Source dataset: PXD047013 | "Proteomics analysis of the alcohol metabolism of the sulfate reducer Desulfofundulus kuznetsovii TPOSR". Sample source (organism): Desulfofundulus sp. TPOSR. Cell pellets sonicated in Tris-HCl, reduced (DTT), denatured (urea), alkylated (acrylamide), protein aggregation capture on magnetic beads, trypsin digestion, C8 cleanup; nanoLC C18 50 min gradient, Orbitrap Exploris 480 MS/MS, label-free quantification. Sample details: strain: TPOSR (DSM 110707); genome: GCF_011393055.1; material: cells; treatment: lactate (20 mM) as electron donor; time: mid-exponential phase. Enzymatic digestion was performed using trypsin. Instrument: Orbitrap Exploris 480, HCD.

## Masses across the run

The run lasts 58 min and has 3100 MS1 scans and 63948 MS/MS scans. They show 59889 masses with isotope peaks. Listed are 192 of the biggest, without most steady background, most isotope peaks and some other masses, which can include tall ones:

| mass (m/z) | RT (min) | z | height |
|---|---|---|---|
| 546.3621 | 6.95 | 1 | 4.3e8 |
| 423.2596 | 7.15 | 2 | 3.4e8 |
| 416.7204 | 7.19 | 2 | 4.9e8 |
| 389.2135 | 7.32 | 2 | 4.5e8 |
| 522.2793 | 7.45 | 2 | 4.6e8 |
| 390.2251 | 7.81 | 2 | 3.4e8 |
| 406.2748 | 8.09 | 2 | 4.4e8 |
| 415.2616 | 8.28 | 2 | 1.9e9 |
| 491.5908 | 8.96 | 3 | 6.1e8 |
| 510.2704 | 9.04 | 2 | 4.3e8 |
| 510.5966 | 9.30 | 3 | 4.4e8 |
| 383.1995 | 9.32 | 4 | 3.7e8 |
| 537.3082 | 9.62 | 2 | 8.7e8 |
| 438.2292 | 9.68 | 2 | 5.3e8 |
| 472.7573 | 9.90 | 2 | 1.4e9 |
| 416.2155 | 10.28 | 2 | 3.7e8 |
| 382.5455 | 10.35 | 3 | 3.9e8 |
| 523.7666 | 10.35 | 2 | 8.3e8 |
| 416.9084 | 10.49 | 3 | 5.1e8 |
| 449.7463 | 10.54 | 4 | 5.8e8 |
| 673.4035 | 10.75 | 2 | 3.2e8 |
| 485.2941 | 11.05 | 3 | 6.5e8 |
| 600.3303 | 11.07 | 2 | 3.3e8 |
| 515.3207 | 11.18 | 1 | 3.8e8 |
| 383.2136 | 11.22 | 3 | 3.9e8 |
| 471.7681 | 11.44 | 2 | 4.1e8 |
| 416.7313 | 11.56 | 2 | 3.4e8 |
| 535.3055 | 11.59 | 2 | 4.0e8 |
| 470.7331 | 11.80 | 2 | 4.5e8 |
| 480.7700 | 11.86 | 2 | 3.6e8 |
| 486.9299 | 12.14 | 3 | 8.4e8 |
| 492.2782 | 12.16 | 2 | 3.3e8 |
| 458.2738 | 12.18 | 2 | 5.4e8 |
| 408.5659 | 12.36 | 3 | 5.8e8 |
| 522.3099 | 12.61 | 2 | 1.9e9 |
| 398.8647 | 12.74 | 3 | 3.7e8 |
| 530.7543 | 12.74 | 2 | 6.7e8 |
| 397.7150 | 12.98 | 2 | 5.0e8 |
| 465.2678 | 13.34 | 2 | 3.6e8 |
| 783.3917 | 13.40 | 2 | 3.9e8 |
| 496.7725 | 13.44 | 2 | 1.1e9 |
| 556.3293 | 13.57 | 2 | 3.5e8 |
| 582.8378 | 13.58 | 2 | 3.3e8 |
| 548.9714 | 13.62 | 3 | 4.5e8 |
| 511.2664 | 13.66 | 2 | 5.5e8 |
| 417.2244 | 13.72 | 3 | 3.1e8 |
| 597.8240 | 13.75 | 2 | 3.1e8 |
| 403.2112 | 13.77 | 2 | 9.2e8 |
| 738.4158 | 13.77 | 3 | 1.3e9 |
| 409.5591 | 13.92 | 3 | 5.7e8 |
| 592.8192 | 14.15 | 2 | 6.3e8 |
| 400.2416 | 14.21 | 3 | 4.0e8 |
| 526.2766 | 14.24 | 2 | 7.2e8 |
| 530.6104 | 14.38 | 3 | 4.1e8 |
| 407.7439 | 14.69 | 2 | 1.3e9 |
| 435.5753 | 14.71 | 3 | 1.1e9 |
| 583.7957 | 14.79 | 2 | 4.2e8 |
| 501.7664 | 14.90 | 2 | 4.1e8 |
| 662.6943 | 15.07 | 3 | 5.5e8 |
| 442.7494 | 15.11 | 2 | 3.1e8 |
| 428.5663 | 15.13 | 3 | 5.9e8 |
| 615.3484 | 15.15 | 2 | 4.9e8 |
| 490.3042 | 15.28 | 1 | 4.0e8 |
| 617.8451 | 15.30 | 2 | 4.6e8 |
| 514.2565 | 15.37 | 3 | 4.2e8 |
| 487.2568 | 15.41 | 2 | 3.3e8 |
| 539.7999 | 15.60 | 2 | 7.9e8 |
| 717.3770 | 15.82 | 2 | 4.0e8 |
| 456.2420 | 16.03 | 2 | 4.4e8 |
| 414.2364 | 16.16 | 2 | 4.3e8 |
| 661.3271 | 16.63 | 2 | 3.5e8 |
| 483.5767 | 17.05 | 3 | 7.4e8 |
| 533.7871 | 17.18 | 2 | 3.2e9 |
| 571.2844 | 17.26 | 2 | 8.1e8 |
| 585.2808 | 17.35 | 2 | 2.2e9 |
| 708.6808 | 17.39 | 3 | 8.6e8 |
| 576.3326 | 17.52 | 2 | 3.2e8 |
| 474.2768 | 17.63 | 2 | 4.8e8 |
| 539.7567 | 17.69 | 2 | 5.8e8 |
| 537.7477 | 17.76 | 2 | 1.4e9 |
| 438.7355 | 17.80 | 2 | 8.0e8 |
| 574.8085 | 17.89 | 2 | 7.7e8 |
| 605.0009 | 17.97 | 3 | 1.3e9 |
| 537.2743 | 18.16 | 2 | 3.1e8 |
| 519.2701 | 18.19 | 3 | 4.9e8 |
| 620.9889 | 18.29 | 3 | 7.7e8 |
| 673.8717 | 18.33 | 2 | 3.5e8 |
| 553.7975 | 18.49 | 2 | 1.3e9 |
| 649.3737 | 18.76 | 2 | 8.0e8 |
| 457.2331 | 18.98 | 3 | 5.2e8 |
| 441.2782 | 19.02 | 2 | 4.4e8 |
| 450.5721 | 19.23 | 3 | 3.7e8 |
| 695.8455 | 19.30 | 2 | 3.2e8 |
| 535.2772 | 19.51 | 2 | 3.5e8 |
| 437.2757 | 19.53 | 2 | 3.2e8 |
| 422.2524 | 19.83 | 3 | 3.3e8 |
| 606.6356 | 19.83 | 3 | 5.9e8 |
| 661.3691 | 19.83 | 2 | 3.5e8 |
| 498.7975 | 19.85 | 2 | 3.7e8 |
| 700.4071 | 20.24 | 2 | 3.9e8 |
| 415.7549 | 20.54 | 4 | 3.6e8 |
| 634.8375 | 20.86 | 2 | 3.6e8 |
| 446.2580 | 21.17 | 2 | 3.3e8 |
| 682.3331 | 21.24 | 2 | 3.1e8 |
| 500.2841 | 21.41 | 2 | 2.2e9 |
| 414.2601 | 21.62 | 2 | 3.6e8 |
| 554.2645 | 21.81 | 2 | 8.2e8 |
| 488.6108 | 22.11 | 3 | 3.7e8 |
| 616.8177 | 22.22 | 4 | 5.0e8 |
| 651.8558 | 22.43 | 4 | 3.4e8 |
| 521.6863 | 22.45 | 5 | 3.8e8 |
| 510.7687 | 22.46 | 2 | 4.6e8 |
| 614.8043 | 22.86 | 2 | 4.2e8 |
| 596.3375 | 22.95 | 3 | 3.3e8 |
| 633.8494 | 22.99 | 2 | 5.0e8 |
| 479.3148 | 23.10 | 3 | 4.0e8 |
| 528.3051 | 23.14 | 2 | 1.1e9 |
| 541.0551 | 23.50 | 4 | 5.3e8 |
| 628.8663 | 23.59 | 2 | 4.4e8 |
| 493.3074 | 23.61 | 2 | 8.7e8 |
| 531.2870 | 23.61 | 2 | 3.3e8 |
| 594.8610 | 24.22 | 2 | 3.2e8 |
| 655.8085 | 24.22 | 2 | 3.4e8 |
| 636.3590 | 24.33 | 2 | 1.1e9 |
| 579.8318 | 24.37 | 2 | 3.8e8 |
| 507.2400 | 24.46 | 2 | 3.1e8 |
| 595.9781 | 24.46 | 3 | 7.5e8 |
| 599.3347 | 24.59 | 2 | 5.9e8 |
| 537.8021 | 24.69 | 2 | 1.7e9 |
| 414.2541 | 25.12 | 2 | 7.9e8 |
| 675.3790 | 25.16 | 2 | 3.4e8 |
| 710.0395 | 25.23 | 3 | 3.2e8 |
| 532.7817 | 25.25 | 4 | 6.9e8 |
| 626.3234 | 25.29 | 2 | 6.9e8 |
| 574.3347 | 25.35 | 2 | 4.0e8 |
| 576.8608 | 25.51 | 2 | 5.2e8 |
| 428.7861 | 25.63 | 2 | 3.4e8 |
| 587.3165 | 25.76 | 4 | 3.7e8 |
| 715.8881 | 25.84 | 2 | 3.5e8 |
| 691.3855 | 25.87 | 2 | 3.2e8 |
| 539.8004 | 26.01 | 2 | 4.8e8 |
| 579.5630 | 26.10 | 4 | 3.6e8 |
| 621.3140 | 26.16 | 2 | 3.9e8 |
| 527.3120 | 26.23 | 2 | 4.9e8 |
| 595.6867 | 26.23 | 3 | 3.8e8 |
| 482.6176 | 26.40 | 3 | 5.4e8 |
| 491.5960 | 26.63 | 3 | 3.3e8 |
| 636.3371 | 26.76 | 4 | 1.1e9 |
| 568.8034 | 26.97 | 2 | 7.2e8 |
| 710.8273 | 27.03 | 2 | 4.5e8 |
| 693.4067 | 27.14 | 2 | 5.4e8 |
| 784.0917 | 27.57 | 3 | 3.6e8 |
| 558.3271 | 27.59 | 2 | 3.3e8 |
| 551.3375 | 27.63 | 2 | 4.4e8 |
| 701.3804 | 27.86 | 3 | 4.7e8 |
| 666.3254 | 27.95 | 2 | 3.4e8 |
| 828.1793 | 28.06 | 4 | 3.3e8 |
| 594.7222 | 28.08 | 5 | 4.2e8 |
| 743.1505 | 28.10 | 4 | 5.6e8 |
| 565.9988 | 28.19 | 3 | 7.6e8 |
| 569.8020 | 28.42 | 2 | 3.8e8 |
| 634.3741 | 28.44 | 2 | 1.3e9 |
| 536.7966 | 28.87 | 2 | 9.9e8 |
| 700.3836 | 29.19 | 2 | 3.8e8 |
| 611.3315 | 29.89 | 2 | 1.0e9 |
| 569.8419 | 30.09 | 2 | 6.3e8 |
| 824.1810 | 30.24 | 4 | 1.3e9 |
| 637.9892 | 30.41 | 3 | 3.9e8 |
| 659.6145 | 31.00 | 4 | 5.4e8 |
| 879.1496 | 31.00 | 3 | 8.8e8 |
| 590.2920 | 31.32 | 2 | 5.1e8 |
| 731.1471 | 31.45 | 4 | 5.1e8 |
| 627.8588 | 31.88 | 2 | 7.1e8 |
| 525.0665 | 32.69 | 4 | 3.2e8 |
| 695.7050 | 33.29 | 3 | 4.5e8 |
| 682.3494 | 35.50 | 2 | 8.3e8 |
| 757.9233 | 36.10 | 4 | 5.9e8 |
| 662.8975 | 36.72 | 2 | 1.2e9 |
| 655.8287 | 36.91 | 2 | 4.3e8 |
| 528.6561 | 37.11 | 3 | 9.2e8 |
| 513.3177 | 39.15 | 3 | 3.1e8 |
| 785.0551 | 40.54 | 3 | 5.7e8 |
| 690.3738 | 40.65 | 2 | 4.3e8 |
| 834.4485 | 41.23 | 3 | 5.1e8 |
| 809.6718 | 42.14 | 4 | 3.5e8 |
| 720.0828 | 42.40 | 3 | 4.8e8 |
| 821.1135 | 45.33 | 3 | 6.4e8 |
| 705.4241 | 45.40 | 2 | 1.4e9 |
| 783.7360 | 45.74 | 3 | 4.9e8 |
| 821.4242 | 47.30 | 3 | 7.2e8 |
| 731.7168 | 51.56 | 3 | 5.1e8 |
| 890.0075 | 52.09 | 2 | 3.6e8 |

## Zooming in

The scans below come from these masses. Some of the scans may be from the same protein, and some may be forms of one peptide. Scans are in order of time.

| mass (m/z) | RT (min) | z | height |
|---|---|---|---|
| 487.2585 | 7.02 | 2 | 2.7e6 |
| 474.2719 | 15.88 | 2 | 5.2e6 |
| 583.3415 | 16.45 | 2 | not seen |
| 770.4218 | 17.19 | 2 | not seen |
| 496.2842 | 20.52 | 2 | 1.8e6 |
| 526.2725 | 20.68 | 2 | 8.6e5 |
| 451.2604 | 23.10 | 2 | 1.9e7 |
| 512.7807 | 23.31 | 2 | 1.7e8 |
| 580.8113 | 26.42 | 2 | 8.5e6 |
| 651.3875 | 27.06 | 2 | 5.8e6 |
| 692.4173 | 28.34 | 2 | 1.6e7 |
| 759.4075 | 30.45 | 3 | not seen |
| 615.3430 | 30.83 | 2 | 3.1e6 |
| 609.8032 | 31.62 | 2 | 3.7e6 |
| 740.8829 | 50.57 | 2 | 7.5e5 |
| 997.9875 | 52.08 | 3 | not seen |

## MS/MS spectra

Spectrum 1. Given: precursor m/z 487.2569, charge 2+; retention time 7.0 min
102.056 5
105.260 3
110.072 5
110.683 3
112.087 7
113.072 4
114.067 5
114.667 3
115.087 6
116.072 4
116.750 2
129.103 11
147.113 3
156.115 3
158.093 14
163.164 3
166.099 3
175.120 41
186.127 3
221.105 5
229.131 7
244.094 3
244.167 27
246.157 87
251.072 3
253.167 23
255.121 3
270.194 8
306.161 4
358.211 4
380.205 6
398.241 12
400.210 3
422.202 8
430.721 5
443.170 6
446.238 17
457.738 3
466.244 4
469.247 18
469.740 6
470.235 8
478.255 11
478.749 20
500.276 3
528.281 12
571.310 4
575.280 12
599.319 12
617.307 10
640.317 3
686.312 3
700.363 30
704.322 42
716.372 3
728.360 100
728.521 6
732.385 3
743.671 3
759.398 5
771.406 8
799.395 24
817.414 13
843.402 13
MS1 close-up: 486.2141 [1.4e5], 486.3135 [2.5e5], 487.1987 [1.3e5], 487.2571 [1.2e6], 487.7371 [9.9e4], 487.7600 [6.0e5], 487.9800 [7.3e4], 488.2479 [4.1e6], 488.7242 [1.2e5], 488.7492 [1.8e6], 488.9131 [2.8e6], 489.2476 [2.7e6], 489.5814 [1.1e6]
First choice: LREEAEAR, probability 99%
Protein: Uncharacterized protein (SAMN02745219_00712, A0A1M6CP59, Desulfofundulus thermosubterraneus)
Ions assigned:
* 102.056 = E immonium
* 112.087 = R-NH3 immonium
* 158.093 = y1-NH3
* 175.120 = y1
* 229.131 = y2-NH3
* 246.157 = y2
* 253.167 = b2-NH3
* 270.194 = b2
* 422.202 = y7-NH3^2+
* 430.721 = y7^2+
* 446.238 = y4
* 478.255 = p-H2O^2+
* 478.749 = p-NH3^2+
* 528.281 = b4
* 575.280 = y5
* 599.319 = b5
* 686.312 = y6-H2O
* 700.363 = a6
* 704.322 = y6
* 728.360 = b6
* 771.406 = a7
* 799.395 = b7
* 843.402 = y7-NH3

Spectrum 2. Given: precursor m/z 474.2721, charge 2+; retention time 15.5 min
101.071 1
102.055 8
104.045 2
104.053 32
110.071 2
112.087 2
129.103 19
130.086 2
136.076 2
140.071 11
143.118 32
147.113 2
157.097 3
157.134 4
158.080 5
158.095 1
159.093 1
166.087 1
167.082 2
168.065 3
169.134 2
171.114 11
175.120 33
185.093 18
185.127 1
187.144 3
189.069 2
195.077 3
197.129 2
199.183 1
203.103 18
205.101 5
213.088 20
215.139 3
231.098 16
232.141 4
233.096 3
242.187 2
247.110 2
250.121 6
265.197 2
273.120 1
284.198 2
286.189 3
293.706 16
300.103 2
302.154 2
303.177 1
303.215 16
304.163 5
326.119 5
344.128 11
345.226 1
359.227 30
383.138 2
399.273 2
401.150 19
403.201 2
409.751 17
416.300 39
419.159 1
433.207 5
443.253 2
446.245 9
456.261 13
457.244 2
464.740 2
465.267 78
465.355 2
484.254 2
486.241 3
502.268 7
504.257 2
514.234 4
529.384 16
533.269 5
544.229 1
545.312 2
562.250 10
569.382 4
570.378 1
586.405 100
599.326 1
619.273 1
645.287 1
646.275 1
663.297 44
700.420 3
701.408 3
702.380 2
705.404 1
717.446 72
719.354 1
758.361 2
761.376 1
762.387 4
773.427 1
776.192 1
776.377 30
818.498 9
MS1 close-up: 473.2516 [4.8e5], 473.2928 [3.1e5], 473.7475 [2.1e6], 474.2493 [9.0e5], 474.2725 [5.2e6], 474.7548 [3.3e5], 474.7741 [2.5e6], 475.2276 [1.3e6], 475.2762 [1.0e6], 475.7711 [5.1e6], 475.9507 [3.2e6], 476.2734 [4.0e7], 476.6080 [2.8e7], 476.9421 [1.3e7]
First choice: ETMGLLKR, probability 99%
Protein: DUF4194 domain-containing protein (SAMN02745219_02384, A0A1M6IP46, Desulfofundulus thermosubterraneus)
Ions assigned:
* 102.055 = a1
* 104.053 = M immonium
* 112.087 = R-NH3 immonium
* 158.095 = y1-NH3
* 175.120 = y1
* 189.069 = int. MG
* 203.103 = a2
* 205.101 = int. TM-CO
* 213.088 = b2-H2O
* 231.098 = b2
* 233.096 = int. TM
* 242.187 = int. LK
* 265.197 = y4^2+
* 286.189 = y2-NH3
* 293.706 = y5^2+
* 302.154 = int. MGL
* 303.215 = y2
* 344.128 = b3-H2O
* 359.227 = y6^2+
* 399.273 = y3-NH3
* 401.150 = b4-H2O
* 403.201 = int. TMGL
* 409.751 = y7^2+
* 416.300 = y3
* 419.159 = b4
* 465.267 = p-H2O^2+
* 514.234 = b5-H2O
* 529.384 = y4
* 569.382 = y5-NH3
* 586.405 = y5
* 700.420 = y6-NH3
* 717.446 = y6
* 773.427 = b7
* 818.498 = y7
Probably mixed in: GLITEEER, charge 2, m/z 473.75; its peaks: b2 171.114, b3 284.198, y2 304.163, y3 433.207, y4 562.250, y5 663.297, y6 776.377

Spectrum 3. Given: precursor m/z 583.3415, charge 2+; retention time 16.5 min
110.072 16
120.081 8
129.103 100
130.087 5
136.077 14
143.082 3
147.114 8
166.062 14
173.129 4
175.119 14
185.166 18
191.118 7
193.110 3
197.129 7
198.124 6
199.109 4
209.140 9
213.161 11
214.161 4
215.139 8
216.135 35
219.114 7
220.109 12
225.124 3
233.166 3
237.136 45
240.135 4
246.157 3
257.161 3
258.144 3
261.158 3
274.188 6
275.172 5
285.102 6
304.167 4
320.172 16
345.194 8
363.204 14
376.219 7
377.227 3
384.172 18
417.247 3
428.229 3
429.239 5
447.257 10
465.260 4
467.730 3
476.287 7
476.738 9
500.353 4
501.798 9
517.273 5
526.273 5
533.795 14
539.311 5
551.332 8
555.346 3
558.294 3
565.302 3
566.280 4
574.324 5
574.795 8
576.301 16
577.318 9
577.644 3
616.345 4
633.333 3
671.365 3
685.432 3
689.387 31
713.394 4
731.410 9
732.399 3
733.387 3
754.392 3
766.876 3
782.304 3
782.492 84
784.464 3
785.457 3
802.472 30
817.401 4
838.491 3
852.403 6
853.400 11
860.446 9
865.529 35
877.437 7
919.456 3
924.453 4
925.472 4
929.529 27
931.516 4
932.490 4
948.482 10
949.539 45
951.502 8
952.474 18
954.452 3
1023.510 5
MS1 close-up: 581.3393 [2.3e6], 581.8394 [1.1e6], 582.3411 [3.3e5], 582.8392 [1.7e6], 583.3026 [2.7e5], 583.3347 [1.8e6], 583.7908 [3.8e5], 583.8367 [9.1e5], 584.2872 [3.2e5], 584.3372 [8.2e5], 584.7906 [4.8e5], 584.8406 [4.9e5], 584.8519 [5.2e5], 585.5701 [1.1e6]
First choice: SKFIIEATQK at M+1, probability 99%
Protein: Uncharacterized protein (SAMN02745219_00712, A0A1M6CP59, Desulfofundulus thermosubterraneus)
Ions assigned:
* 120.081 = F immonium
* 129.103 = y1-H2O
* 130.087 = y1-NH3
* 147.114 = y1
* 198.124 = b2-H2O
* 199.109 = b2-NH3
* 216.135 = b2
* 257.161 = y2-H2O
* 258.144 = y2-NH3
* 275.172 = y2
* 345.194 = y6^2+
* 363.204 = b3
* 376.219 = y3
* 447.257 = y4
* 476.287 = b4
* 558.294 = y5-H2O
* 574.324 = p-NH3^2+
* 576.301 = y5
* 689.387 = y6
* 784.464 = y7-H2O
* 802.472 = y7
* 931.516 = y8-H2O
* 949.539 = y8

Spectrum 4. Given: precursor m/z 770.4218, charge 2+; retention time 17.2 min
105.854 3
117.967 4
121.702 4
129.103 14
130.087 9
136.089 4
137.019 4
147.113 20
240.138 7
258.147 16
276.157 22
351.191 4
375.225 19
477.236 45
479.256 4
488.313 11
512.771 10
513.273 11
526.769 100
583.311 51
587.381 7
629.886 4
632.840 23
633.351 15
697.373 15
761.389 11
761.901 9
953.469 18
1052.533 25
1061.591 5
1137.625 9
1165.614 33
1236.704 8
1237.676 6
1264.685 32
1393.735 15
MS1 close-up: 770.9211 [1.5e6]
First choice: GHRQPFTEVIVEK, probability 99%
Protein: Large ribosomal subunit protein bL21 (rplU, A0A1M6FIA6, Desulfofundulus thermosubterraneus)
Ions assigned:
* 129.103 = y1-H2O
* 130.087 = y1-NH3
* 147.113 = y1
* 258.147 = y2-H2O
* 276.157 = y2
* 351.191 = b3
* 375.225 = y3
* 477.236 = b8^2+
* 479.256 = b4
* 488.313 = y4
* 526.769 = b9^2+
* 583.311 = b10^2+
* 587.381 = y5
* 632.840 = b11^2+
* 697.373 = b12^2+
* 761.901 = p-NH3^2+
* 953.469 = b8
* 1052.533 = b9
* 1061.591 = y9
* 1137.625 = a10
* 1165.614 = b10
* 1264.685 = b11
* 1393.735 = b12

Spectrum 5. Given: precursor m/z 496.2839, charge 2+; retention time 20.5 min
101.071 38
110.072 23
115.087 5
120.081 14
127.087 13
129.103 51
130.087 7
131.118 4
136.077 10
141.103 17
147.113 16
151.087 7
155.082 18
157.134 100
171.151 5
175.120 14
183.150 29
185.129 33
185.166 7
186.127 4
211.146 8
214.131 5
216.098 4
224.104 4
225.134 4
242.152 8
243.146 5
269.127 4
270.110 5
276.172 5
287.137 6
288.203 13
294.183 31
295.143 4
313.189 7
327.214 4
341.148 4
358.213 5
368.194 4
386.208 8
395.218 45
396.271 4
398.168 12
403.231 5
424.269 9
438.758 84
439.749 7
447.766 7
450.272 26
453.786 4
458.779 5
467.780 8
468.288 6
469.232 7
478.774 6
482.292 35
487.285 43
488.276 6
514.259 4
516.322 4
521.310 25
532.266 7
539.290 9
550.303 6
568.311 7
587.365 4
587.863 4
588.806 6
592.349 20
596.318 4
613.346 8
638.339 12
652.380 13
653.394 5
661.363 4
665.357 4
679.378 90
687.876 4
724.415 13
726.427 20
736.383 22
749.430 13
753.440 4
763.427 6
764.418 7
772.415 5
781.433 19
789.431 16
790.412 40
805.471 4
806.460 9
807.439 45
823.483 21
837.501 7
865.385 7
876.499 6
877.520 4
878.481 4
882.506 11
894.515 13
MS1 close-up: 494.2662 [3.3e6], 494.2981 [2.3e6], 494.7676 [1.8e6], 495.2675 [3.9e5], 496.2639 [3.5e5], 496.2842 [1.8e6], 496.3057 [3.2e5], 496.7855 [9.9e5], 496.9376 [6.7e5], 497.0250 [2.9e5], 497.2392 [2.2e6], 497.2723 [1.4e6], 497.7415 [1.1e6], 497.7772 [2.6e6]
First choice: ALQSAAGVFK, probability 99%
Protein: Uncharacterized protein (SAMN02745219_00712, A0A1M6CP59, Desulfofundulus thermosubterraneus)
Ions assigned:
* 101.071 = Q immonium
* 120.081 = F immonium
* 129.103 = y1-H2O
* 130.087 = y1-NH3
* 147.113 = y1
* 157.134 = a2
* 185.129 = b2
* 269.127 = int. QSA-H2O
* 276.172 = y2-H2O
* 287.137 = int. QSA
* 294.183 = y2
* 313.189 = b3
* 395.218 = y8-H2O^2+
* 450.272 = y4
* 521.310 = y5
* 592.349 = y6
* 661.363 = y7-H2O
* 679.378 = y7
* 789.431 = y8-H2O
* 790.412 = y8-NH3
* 807.439 = y8

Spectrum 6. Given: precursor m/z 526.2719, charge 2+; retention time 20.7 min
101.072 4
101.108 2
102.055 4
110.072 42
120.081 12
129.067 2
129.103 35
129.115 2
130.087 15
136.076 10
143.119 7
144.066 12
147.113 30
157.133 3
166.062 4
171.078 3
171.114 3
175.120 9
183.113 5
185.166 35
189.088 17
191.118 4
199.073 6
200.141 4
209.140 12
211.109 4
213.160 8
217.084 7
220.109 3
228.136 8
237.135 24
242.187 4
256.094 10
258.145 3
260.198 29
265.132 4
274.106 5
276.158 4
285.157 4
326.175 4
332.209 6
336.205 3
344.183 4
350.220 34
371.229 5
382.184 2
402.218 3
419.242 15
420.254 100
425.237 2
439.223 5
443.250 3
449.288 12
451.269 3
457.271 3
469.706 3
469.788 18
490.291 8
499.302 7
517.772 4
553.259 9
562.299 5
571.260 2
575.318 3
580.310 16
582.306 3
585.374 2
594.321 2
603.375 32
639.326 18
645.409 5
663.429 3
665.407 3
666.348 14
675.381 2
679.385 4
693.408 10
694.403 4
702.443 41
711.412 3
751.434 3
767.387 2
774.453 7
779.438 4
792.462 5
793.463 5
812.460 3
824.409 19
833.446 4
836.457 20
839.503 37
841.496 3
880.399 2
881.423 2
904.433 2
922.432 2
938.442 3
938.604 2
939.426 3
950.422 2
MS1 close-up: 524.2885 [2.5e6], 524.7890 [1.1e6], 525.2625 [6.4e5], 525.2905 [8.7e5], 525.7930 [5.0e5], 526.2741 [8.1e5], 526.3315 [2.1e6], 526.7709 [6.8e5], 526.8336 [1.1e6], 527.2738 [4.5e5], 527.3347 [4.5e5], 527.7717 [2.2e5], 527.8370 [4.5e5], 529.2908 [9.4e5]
First choice: LNGQGYPFR, probability 90%
Protein: HD domain-containing protein (SAMN02745219_00186, A0A1M6ALR8, Desulfofundulus thermosubterraneus)
Ions assigned:
* 101.072 = Q immonium
* 120.081 = F immonium
* 129.115 = R immonium
* 136.076 = Y immonium
* 175.120 = y1
* 200.141 = a2
* 211.109 = b2-NH3
* 228.136 = b2
* 285.157 = b3
* 402.218 = y3-NH3
* 419.242 = y3
* 582.306 = y4
* 639.326 = y5
* 767.387 = y6
* 824.409 = y7

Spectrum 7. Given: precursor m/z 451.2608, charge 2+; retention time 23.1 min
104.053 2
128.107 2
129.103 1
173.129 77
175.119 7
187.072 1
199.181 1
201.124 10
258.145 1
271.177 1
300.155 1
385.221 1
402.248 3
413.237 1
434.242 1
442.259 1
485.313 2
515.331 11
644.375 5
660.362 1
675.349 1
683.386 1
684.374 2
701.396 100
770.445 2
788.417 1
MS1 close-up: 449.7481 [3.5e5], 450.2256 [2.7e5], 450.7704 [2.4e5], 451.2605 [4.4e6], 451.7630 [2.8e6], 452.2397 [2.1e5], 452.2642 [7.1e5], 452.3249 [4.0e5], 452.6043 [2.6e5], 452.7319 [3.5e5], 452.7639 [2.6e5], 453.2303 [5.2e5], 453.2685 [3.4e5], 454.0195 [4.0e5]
First choice: SIGELNLR, probability 99%
Protein: Potassium/proton antiporter regulatory subunit, CPA2 family (TC 2.A.37.5.2) (SAMN02745219_00399, A0A1M6BIJ7, Desulfofundulus thermosubterraneus)
Ions assigned:
* 173.129 = a2
* 175.119 = y1
* 187.072 = int. GE
* 201.124 = b2
* 258.145 = b3
* 271.177 = y2-NH3
* 300.155 = int. IGE
* 385.221 = y3-NH3
* 402.248 = y3
* 442.259 = p-H2O^2+
* 515.331 = y4
* 644.375 = y5
* 683.386 = y6-H2O
* 684.374 = y6-NH3
* 701.396 = y6

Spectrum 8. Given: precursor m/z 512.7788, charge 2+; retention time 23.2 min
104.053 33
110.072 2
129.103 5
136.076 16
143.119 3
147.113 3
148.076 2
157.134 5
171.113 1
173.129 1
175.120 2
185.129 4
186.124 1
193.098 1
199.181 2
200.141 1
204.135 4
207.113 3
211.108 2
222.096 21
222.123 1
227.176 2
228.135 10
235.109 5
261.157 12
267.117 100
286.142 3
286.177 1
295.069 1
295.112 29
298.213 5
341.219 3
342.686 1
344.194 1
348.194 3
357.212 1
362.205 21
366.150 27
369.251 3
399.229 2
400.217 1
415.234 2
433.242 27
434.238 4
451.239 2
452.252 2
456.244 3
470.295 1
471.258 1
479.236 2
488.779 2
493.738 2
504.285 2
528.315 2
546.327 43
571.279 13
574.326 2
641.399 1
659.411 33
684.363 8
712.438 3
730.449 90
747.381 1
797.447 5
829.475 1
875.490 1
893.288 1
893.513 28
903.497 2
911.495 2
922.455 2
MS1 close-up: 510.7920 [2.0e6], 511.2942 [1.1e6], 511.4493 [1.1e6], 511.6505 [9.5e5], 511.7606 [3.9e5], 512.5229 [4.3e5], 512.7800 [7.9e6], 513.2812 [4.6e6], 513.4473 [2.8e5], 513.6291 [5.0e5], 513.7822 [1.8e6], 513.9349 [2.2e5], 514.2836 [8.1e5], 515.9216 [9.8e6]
First choice: MYAIIATGGK, probability 99%
Protein: Large ribosomal subunit protein bL21 (rplU, A0A1M6FIA6, Desulfofundulus thermosubterraneus)
Ions assigned:
* 104.053 = M immonium
* 129.103 = y1-H2O
* 136.076 = Y immonium
* 147.113 = y1
* 157.134 = int. AI-CO
* 185.129 = int. AI
* 186.124 = y2-H2O
* 199.181 = int. II-CO
* 204.135 = y2
* 207.113 = int. YA-CO
* 227.176 = int. II
* 235.109 = int. YA
* 261.157 = y3
* 267.117 = a2
* 286.177 = int. IAT
* 295.112 = b2
* 298.213 = int. AII
* 344.194 = y4-H2O
* 348.194 = int. YAI
* 357.212 = y8-NH3^2+
* 362.205 = y4
* 366.150 = b3
* 369.251 = int. AIIA
* 415.234 = y5-H2O
* 433.242 = y5
* 451.239 = a4
* 479.236 = b4
* 528.315 = y6-H2O
* 546.327 = y6
* 641.399 = y7-H2O
* 659.411 = y7
* 712.438 = y8-H2O
* 730.449 = y8
* 893.513 = y9

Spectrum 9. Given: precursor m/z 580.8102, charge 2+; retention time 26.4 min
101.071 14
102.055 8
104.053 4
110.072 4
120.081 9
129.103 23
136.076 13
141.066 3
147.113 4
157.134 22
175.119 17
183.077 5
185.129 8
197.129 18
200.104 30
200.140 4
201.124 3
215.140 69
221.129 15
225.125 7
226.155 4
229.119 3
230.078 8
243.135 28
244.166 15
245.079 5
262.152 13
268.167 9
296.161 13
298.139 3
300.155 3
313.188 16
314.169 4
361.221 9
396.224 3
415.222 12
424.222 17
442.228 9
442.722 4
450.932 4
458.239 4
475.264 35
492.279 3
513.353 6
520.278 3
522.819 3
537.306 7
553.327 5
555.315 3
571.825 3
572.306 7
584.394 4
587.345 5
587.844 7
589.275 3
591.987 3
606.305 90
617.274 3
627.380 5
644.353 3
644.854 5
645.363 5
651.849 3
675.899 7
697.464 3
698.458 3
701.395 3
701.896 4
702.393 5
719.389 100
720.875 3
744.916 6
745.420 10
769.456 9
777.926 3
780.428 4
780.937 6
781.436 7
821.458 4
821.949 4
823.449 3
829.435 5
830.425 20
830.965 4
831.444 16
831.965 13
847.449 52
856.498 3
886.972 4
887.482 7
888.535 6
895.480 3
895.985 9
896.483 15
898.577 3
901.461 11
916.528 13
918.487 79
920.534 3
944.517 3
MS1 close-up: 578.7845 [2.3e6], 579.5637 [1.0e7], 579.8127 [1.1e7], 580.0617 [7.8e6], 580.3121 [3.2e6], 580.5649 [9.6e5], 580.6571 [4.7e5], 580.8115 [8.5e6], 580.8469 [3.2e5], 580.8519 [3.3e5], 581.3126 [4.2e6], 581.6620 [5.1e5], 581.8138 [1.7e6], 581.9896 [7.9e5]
First choice: ELAQLMNVSR, probability 99%
Protein: GntR family transcriptional regulator, transcriptional repressor for pyruvate dehydrogenase complex (SAMN02745219_00778, A0A1M6CW18, Desulfofundulus thermosubterraneus)
Ions assigned:
* 101.071 = Q immonium
* 102.055 = a1
* 104.053 = M immonium
* 157.134 = int. LA-CO
* 175.119 = y1
* 185.129 = int. LA
* 200.104 = int. AQ
* 215.140 = a2
* 225.125 = b2-H2O
* 243.135 = b2
* 262.152 = y2
* 296.161 = b3-H2O
* 313.188 = int. LAQ
* 314.169 = b3
* 361.221 = y3
* 415.222 = y7-H2O^2+
* 442.228 = b4
* 458.239 = y4-NH3
* 475.264 = y4
* 537.306 = b5-H2O
* 555.315 = b5
* 589.275 = y5-NH3
* 606.305 = y5
* 719.389 = y6
* 829.435 = y7-H2O
* 830.425 = y7-NH3
* 847.449 = y7
* 901.461 = y8-NH3
* 918.487 = y8

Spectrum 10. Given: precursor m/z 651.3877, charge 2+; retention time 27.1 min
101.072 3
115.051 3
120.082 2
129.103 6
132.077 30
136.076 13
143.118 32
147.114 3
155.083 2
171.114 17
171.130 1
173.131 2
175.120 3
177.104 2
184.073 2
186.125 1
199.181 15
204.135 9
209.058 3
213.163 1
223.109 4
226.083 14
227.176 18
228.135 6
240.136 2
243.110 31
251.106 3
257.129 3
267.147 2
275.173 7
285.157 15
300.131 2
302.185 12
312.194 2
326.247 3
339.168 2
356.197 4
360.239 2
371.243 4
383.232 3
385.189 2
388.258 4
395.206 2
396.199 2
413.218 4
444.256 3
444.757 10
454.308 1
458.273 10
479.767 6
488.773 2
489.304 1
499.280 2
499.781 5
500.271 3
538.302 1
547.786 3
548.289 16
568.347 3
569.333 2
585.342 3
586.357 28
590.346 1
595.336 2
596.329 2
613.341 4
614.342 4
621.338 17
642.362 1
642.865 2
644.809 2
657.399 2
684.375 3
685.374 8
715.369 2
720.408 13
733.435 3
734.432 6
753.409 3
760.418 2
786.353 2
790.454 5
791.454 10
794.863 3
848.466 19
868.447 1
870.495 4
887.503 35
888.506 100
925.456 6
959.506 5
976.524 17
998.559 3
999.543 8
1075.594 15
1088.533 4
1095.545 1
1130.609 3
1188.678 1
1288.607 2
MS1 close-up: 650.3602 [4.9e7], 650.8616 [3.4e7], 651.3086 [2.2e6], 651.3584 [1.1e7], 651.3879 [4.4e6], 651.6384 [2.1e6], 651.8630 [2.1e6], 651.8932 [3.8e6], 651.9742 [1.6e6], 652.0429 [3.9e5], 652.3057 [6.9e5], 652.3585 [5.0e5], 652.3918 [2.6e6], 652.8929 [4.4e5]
First choice: LLVQQVYSPVR, probability 99%
Protein: Malonyl CoA-acyl carrier protein transacylase (SAMN02745219_01235, A0A1M6EL53, Desulfofundulus thermosubterraneus)
Ions assigned:
* 101.072 = Q immonium
* 136.076 = Y immonium
* 175.120 = y1
* 199.181 = a2
* 227.176 = b2
* 326.247 = b3
* 356.197 = int. VQQ
* 371.243 = y3
* 454.308 = b4
* 458.273 = y4
* 479.767 = y8-H2O^2+
* 488.773 = y8^2+
* 538.302 = y9^2+
* 621.338 = y5
* 642.865 = p-NH3^2+
* 720.408 = y6
* 848.466 = y7
* 959.506 = y8-NH3
* 976.524 = y8
* 1075.594 = y9
* 1188.678 = y10
Probably mixed in: GINQPGFPTLAGK, charge 2, m/z 650.36; its peaks: y1 147.114, b2 171.114, y2 204.135, y3 275.173, b3 285.157, y4 388.258, b4 413.218, y5 489.304, y6 586.357, y8 790.454, y9 887.503

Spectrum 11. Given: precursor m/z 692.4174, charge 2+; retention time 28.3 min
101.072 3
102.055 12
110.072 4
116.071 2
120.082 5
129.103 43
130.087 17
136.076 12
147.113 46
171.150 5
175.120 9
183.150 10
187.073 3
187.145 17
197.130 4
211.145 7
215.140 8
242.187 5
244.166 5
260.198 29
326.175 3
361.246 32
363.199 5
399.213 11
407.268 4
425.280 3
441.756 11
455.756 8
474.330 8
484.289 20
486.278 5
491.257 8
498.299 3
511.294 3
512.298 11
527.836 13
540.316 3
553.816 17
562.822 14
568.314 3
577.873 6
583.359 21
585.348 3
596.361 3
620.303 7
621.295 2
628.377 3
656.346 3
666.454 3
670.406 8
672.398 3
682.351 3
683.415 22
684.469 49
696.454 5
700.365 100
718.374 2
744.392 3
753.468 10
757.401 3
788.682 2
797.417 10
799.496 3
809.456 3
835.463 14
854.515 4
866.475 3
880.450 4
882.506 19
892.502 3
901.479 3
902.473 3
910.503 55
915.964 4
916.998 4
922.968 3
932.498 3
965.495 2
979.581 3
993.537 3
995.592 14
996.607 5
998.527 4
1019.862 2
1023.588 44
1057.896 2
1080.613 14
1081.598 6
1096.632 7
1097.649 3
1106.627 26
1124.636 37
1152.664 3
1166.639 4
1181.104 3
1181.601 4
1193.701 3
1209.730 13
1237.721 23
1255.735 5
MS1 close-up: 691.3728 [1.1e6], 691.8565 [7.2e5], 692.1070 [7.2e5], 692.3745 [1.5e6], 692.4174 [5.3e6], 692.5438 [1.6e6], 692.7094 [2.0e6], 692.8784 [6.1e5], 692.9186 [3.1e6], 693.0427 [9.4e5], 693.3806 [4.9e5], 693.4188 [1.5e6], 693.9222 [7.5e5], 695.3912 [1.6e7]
First choice: TIDRVDPLLTLK, probability 99%
Protein: Type III pantothenate kinase (coaX, A0A1M6JX74, Desulfofundulus thermosubterraneus)
Ions assigned:
* 129.103 = y1-H2O
* 130.087 = y1-NH3
* 147.113 = y1
* 183.150 = int. PL-CO
* 187.145 = a2
* 197.130 = b2-H2O
* 211.145 = int. PL
* 215.140 = b2
* 242.187 = y2-H2O
* 260.198 = y2
* 326.175 = int. DPL
* 361.246 = y3
* 399.213 = b7^2+
* 425.280 = int. PLLT
* 455.756 = b8^2+
* 474.330 = y4
* 484.289 = int. IDRV
* 512.298 = b9^2+
* 527.836 = y9^2+
* 553.816 = b10-H2O^2+
* 562.822 = b10^2+
* 568.314 = b5-NH3
* 585.348 = y10^2+
* 666.454 = y6-H2O
* 682.351 = b6-H2O
* 683.415 = p-H2O^2+
* 684.469 = y6
* 700.365 = b6
* 797.417 = b7
* 799.496 = y7
* 882.506 = a8
* 910.503 = b8
* 995.592 = a9
* 1023.588 = b9
* 1106.627 = b10-H2O
* 1124.636 = b10
* 1152.664 = y10-NH3
* 1209.730 = a11
* 1237.721 = b11

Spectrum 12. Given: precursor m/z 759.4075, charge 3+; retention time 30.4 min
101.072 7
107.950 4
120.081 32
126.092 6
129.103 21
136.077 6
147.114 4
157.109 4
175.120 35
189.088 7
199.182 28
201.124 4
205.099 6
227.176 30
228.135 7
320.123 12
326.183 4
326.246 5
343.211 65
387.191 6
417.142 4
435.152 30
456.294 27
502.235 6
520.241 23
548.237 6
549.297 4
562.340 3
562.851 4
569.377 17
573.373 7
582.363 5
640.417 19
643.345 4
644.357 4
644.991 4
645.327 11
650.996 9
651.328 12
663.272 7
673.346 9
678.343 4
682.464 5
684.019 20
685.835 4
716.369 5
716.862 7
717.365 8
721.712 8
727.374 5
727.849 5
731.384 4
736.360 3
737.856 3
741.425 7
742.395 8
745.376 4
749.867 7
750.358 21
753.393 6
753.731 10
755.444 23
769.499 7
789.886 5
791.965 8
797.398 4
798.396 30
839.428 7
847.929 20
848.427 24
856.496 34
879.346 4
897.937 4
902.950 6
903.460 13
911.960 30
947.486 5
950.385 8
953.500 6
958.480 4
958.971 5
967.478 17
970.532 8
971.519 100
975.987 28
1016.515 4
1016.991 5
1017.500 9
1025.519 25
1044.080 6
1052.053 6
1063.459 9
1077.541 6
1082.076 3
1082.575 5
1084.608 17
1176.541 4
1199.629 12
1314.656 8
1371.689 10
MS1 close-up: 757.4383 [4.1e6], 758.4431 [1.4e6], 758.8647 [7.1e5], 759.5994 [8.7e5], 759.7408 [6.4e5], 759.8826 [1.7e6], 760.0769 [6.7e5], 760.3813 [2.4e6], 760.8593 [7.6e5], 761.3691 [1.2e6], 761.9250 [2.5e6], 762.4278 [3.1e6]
Compared with scan 10, the neutral mass is about 974.44 Da heavier. The peaks in common include that scan's b2, b3 and y1. Shifted by that mass, divided by the ion's charge: that scan's y8^2+ to 975.987 (y15^2+ here), y9^2+ to 1025.519 (y16^2+ here).
First choice: LLVQQVYSPVRWEESMRR, probability 99%
Protein: Malonyl CoA-acyl carrier protein transacylase (SAMN02745219_01235, A0A1M6EL53, Desulfofundulus thermosubterraneus)
Ions assigned:
* 101.072 = Q immonium
* 136.077 = Y immonium
* 157.109 = y1-H2O
* 175.120 = y1
* 199.182 = a2
* 227.176 = b2
* 326.246 = b3
* 549.297 = y4
* 582.363 = b5
* 650.996 = y15^3+
* 651.328 = y15^3+ isotope
* 673.346 = y10^2+
* 678.343 = y5
* 684.019 = y16^3+
* 716.862 = y11^2+
* 717.365 = y11^2+ isotope
* 721.712 = y17^3+
* 753.731 = p-NH3^3+
* 789.886 = y12-NH3^2+
* 797.398 = int. PVRWEE
* 798.396 = y12^2+
* 847.929 = y13^2+
* 848.427 = y13^2+ isotope
* 902.950 = y14-H2O^2+
* 903.460 = y14-H2O^2+ isotope
* 911.960 = y14^2+
* 967.478 = y15-NH3^2+
* 975.987 = y15^2+
* 1016.515 = y16-H2O^2+
* 1025.519 = y16^2+

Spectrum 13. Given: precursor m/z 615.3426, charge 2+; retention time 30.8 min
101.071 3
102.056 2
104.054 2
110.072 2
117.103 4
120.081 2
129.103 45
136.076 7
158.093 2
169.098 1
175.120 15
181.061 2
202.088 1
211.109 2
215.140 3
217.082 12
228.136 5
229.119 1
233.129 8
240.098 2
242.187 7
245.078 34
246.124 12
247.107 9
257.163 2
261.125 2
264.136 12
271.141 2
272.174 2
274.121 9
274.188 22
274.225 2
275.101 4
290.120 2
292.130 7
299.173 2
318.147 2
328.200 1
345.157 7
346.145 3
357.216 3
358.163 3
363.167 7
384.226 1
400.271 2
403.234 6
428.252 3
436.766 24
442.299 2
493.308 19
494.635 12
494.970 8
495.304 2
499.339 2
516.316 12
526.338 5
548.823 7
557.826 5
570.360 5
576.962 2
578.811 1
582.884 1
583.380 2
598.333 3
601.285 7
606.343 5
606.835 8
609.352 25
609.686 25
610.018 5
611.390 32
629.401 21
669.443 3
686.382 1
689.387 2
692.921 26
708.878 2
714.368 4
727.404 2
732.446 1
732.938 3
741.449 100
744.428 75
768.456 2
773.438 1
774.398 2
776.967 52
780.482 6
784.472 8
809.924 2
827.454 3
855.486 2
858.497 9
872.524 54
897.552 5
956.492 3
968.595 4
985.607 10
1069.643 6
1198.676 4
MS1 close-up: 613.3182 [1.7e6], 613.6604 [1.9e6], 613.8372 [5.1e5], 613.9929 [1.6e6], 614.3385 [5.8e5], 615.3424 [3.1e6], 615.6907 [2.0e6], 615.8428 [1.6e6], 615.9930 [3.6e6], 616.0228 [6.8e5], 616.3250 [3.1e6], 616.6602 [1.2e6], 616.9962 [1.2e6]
First choice: DEVKELLEVR, probability 99%
Protein: GntR family transcriptional regulator, transcriptional repressor for pyruvate dehydrogenase complex (SAMN02745219_00778, A0A1M6CW18, Desulfofundulus thermosubterraneus)
Ions assigned:
* 102.056 = E immonium
* 158.093 = y1-NH3
* 175.120 = y1
* 217.082 = a2
* 245.078 = b2
* 257.163 = y2-NH3
* 274.188 = y2
* 357.216 = int. EVK
* 403.234 = y3
* 493.308 = y8^2+
* 516.316 = y4
* 548.823 = y9-H2O^2+
* 557.826 = y9^2+
* 601.285 = b5
* 606.343 = p-H2O^2+
* 606.835 = p-NH3^2+
* 611.390 = y5-H2O
* 629.401 = y5
* 714.368 = b6
* 827.454 = b7
* 956.492 = b8
* 985.607 = y8

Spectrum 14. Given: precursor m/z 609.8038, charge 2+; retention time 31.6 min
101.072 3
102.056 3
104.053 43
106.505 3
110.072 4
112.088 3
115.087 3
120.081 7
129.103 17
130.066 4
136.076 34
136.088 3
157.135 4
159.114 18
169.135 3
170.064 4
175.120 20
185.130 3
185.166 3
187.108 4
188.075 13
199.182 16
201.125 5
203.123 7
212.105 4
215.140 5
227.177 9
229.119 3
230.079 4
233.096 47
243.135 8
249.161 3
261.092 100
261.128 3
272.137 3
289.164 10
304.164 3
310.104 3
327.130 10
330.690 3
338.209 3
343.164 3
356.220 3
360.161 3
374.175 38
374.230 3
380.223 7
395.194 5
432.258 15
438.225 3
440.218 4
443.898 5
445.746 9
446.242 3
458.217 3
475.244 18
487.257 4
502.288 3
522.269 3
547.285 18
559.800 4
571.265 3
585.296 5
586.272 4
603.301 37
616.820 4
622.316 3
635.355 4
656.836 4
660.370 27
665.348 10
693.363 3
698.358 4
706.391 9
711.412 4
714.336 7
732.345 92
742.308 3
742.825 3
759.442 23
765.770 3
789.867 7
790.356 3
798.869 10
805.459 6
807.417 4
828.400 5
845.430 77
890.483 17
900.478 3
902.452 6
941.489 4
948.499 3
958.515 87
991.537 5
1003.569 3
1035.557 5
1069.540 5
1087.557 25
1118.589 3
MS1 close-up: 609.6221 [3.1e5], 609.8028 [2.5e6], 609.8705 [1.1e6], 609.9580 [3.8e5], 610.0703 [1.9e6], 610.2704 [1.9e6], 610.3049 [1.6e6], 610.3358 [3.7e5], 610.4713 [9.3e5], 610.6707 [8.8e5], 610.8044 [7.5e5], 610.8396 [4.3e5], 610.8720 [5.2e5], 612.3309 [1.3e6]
First choice: MELLEQWNR, probability 99%
Protein: DUF4194 domain-containing protein (SAMN02745219_02384, A0A1M6IP46, Desulfofundulus thermosubterraneus)
Ions assigned:
* 101.072 = Q immonium
* 102.056 = E immonium
* 104.053 = M immonium
* 112.088 = R-NH3 immonium
* 175.120 = y1
* 199.182 = int. LL-CO
* 215.140 = int. EL-CO
* 227.177 = int. LL
* 233.096 = a2
* 243.135 = int. EL
* 261.092 = b2
* 272.137 = y2-NH3
* 289.164 = y2
* 338.209 = int. ELL-H2O
* 356.220 = int. ELL
* 374.175 = b3
* 458.217 = y3-NH3
* 475.244 = y3
* 487.257 = b4
* 585.296 = y4-H2O
* 586.272 = y4-NH3
* 603.301 = y4
* 714.336 = y5-H2O
* 732.345 = y5
* 828.400 = y6-NH3
* 845.430 = y6
* 941.489 = y7-NH3
* 958.515 = y7
* 1069.540 = y8-H2O
* 1087.557 = y8

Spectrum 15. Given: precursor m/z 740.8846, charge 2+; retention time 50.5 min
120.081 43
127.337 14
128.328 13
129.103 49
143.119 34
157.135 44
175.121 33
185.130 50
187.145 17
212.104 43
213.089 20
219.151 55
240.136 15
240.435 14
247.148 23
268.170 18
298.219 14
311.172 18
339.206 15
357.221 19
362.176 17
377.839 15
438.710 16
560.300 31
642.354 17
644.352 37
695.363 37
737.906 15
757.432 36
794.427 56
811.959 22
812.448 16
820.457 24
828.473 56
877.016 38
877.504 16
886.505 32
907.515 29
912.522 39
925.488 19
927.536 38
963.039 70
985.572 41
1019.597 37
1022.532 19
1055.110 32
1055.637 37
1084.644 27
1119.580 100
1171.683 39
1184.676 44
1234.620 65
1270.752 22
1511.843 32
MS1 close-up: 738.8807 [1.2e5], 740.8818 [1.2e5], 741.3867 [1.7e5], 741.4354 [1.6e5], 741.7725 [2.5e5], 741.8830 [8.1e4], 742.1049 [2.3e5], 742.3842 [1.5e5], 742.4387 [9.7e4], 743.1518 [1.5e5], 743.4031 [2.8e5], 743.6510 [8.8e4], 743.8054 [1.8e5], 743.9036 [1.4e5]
First choice: VFDPDLVEIFMR, probability 99%
Protein: HD domain-containing protein (SAMN02745219_00186, A0A1M6ALR8, Desulfofundulus thermosubterraneus)
Ions assigned:
* 120.081 = F immonium
* 175.121 = y1
* 219.151 = a2
* 247.148 = b2
* 362.176 = b3
* 560.300 = y9^2+
* 695.363 = y5
* 794.427 = y6
* 907.515 = y7
* 1022.532 = y8
* 1119.580 = y9
* 1234.620 = y10

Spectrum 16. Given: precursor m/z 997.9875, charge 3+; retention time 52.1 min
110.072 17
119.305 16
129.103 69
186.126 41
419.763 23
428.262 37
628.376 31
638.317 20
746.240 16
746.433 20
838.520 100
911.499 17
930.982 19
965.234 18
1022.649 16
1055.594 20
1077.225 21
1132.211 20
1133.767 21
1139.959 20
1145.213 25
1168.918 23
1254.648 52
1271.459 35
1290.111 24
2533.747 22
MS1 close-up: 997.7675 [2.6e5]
First choice: no confident match

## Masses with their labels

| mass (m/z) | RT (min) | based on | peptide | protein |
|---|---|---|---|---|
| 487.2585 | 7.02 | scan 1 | LREEAEAR | Uncharacterized protein (A0A1M6CP59) |
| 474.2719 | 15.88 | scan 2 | ETMGLLKR | DUF4194 domain-containing protein (A0A1M6IP46) |
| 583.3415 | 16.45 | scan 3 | SKFIIEATQK at M+1 | Uncharacterized protein (A0A1M6CP59) |
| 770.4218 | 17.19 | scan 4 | GHRQPFTEVIVEK | rplU |
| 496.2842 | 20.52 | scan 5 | ALQSAAGVFK | Uncharacterized protein (A0A1M6CP59) |
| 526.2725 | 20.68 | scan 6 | LNGQGYPFR | HD domain-containing protein (A0A1M6ALR8) |
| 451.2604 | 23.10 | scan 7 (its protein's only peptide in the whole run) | SIGELNLR | Potassium/proton antiporter regulatory subunit, CPA2 family (TC 2.A.37.5.2) (A0A1M6BIJ7) (rests on one peptide) |
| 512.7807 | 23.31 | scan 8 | MYAIIATGGK | rplU |
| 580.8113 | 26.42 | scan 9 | ELAQLMNVSR | GntR family transcriptional regulator, transcriptional repressor for pyruvate dehydrogenase complex (A0A1M6CW18) |
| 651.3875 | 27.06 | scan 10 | LLVQQVYSPVR | Malonyl CoA-acyl carrier protein transacylase (A0A1M6EL53) |
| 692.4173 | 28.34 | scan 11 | TIDRVDPLLTLK | coaX |
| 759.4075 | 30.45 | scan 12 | LLVQQVYSPVRWEESMRR | Malonyl CoA-acyl carrier protein transacylase (A0A1M6EL53) |
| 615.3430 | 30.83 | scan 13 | DEVKELLEVR | GntR family transcriptional regulator, transcriptional repressor for pyruvate dehydrogenase complex (A0A1M6CW18) |
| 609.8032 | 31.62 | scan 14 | MELLEQWNR | DUF4194 domain-containing protein (A0A1M6IP46) |
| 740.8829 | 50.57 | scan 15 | VFDPDLVEIFMR | HD domain-containing protein (A0A1M6ALR8) |
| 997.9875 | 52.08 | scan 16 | unknown | - |

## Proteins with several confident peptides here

- Scans 1, 3 and 5: 3 peptides of Uncharacterized protein (SAMN02745219_00712, A0A1M6CP59, Desulfofundulus thermosubterraneus). These scans cover residues 29-38, 48-57 and 77-84 of its 91 residues.
- Scans 2 and 14: 2 peptides of DUF4194 domain-containing protein (SAMN02745219_02384, A0A1M6IP46, Desulfofundulus thermosubterraneus). These scans cover residues 1-9 and 141-148 of its 210 residues.
- Scans 4 and 8: 2 peptides of Large ribosomal subunit protein bL21 (rplU, A0A1M6FIA6, Desulfofundulus thermosubterraneus). These scans cover residues 1-10 and 88-100 of its 103 residues.
- Scans 6 and 15: 2 peptides of HD domain-containing protein (SAMN02745219_00186, A0A1M6ALR8, Desulfofundulus thermosubterraneus). These scans cover residues 165-176 and 322-330 of its 412 residues.
- Scans 9 and 13: 2 peptides of GntR family transcriptional regulator, transcriptional repressor for pyruvate dehydrogenase complex (SAMN02745219_00778, A0A1M6CW18, Desulfofundulus thermosubterraneus). These scans cover residues 40-49 and 96-105 of its 231 residues.
- Scans 10 and 12: 2 peptides of Malonyl CoA-acyl carrier protein transacylase (SAMN02745219_01235, A0A1M6EL53, Desulfofundulus thermosubterraneus). These scans cover residues 244-261 of its 312 residues.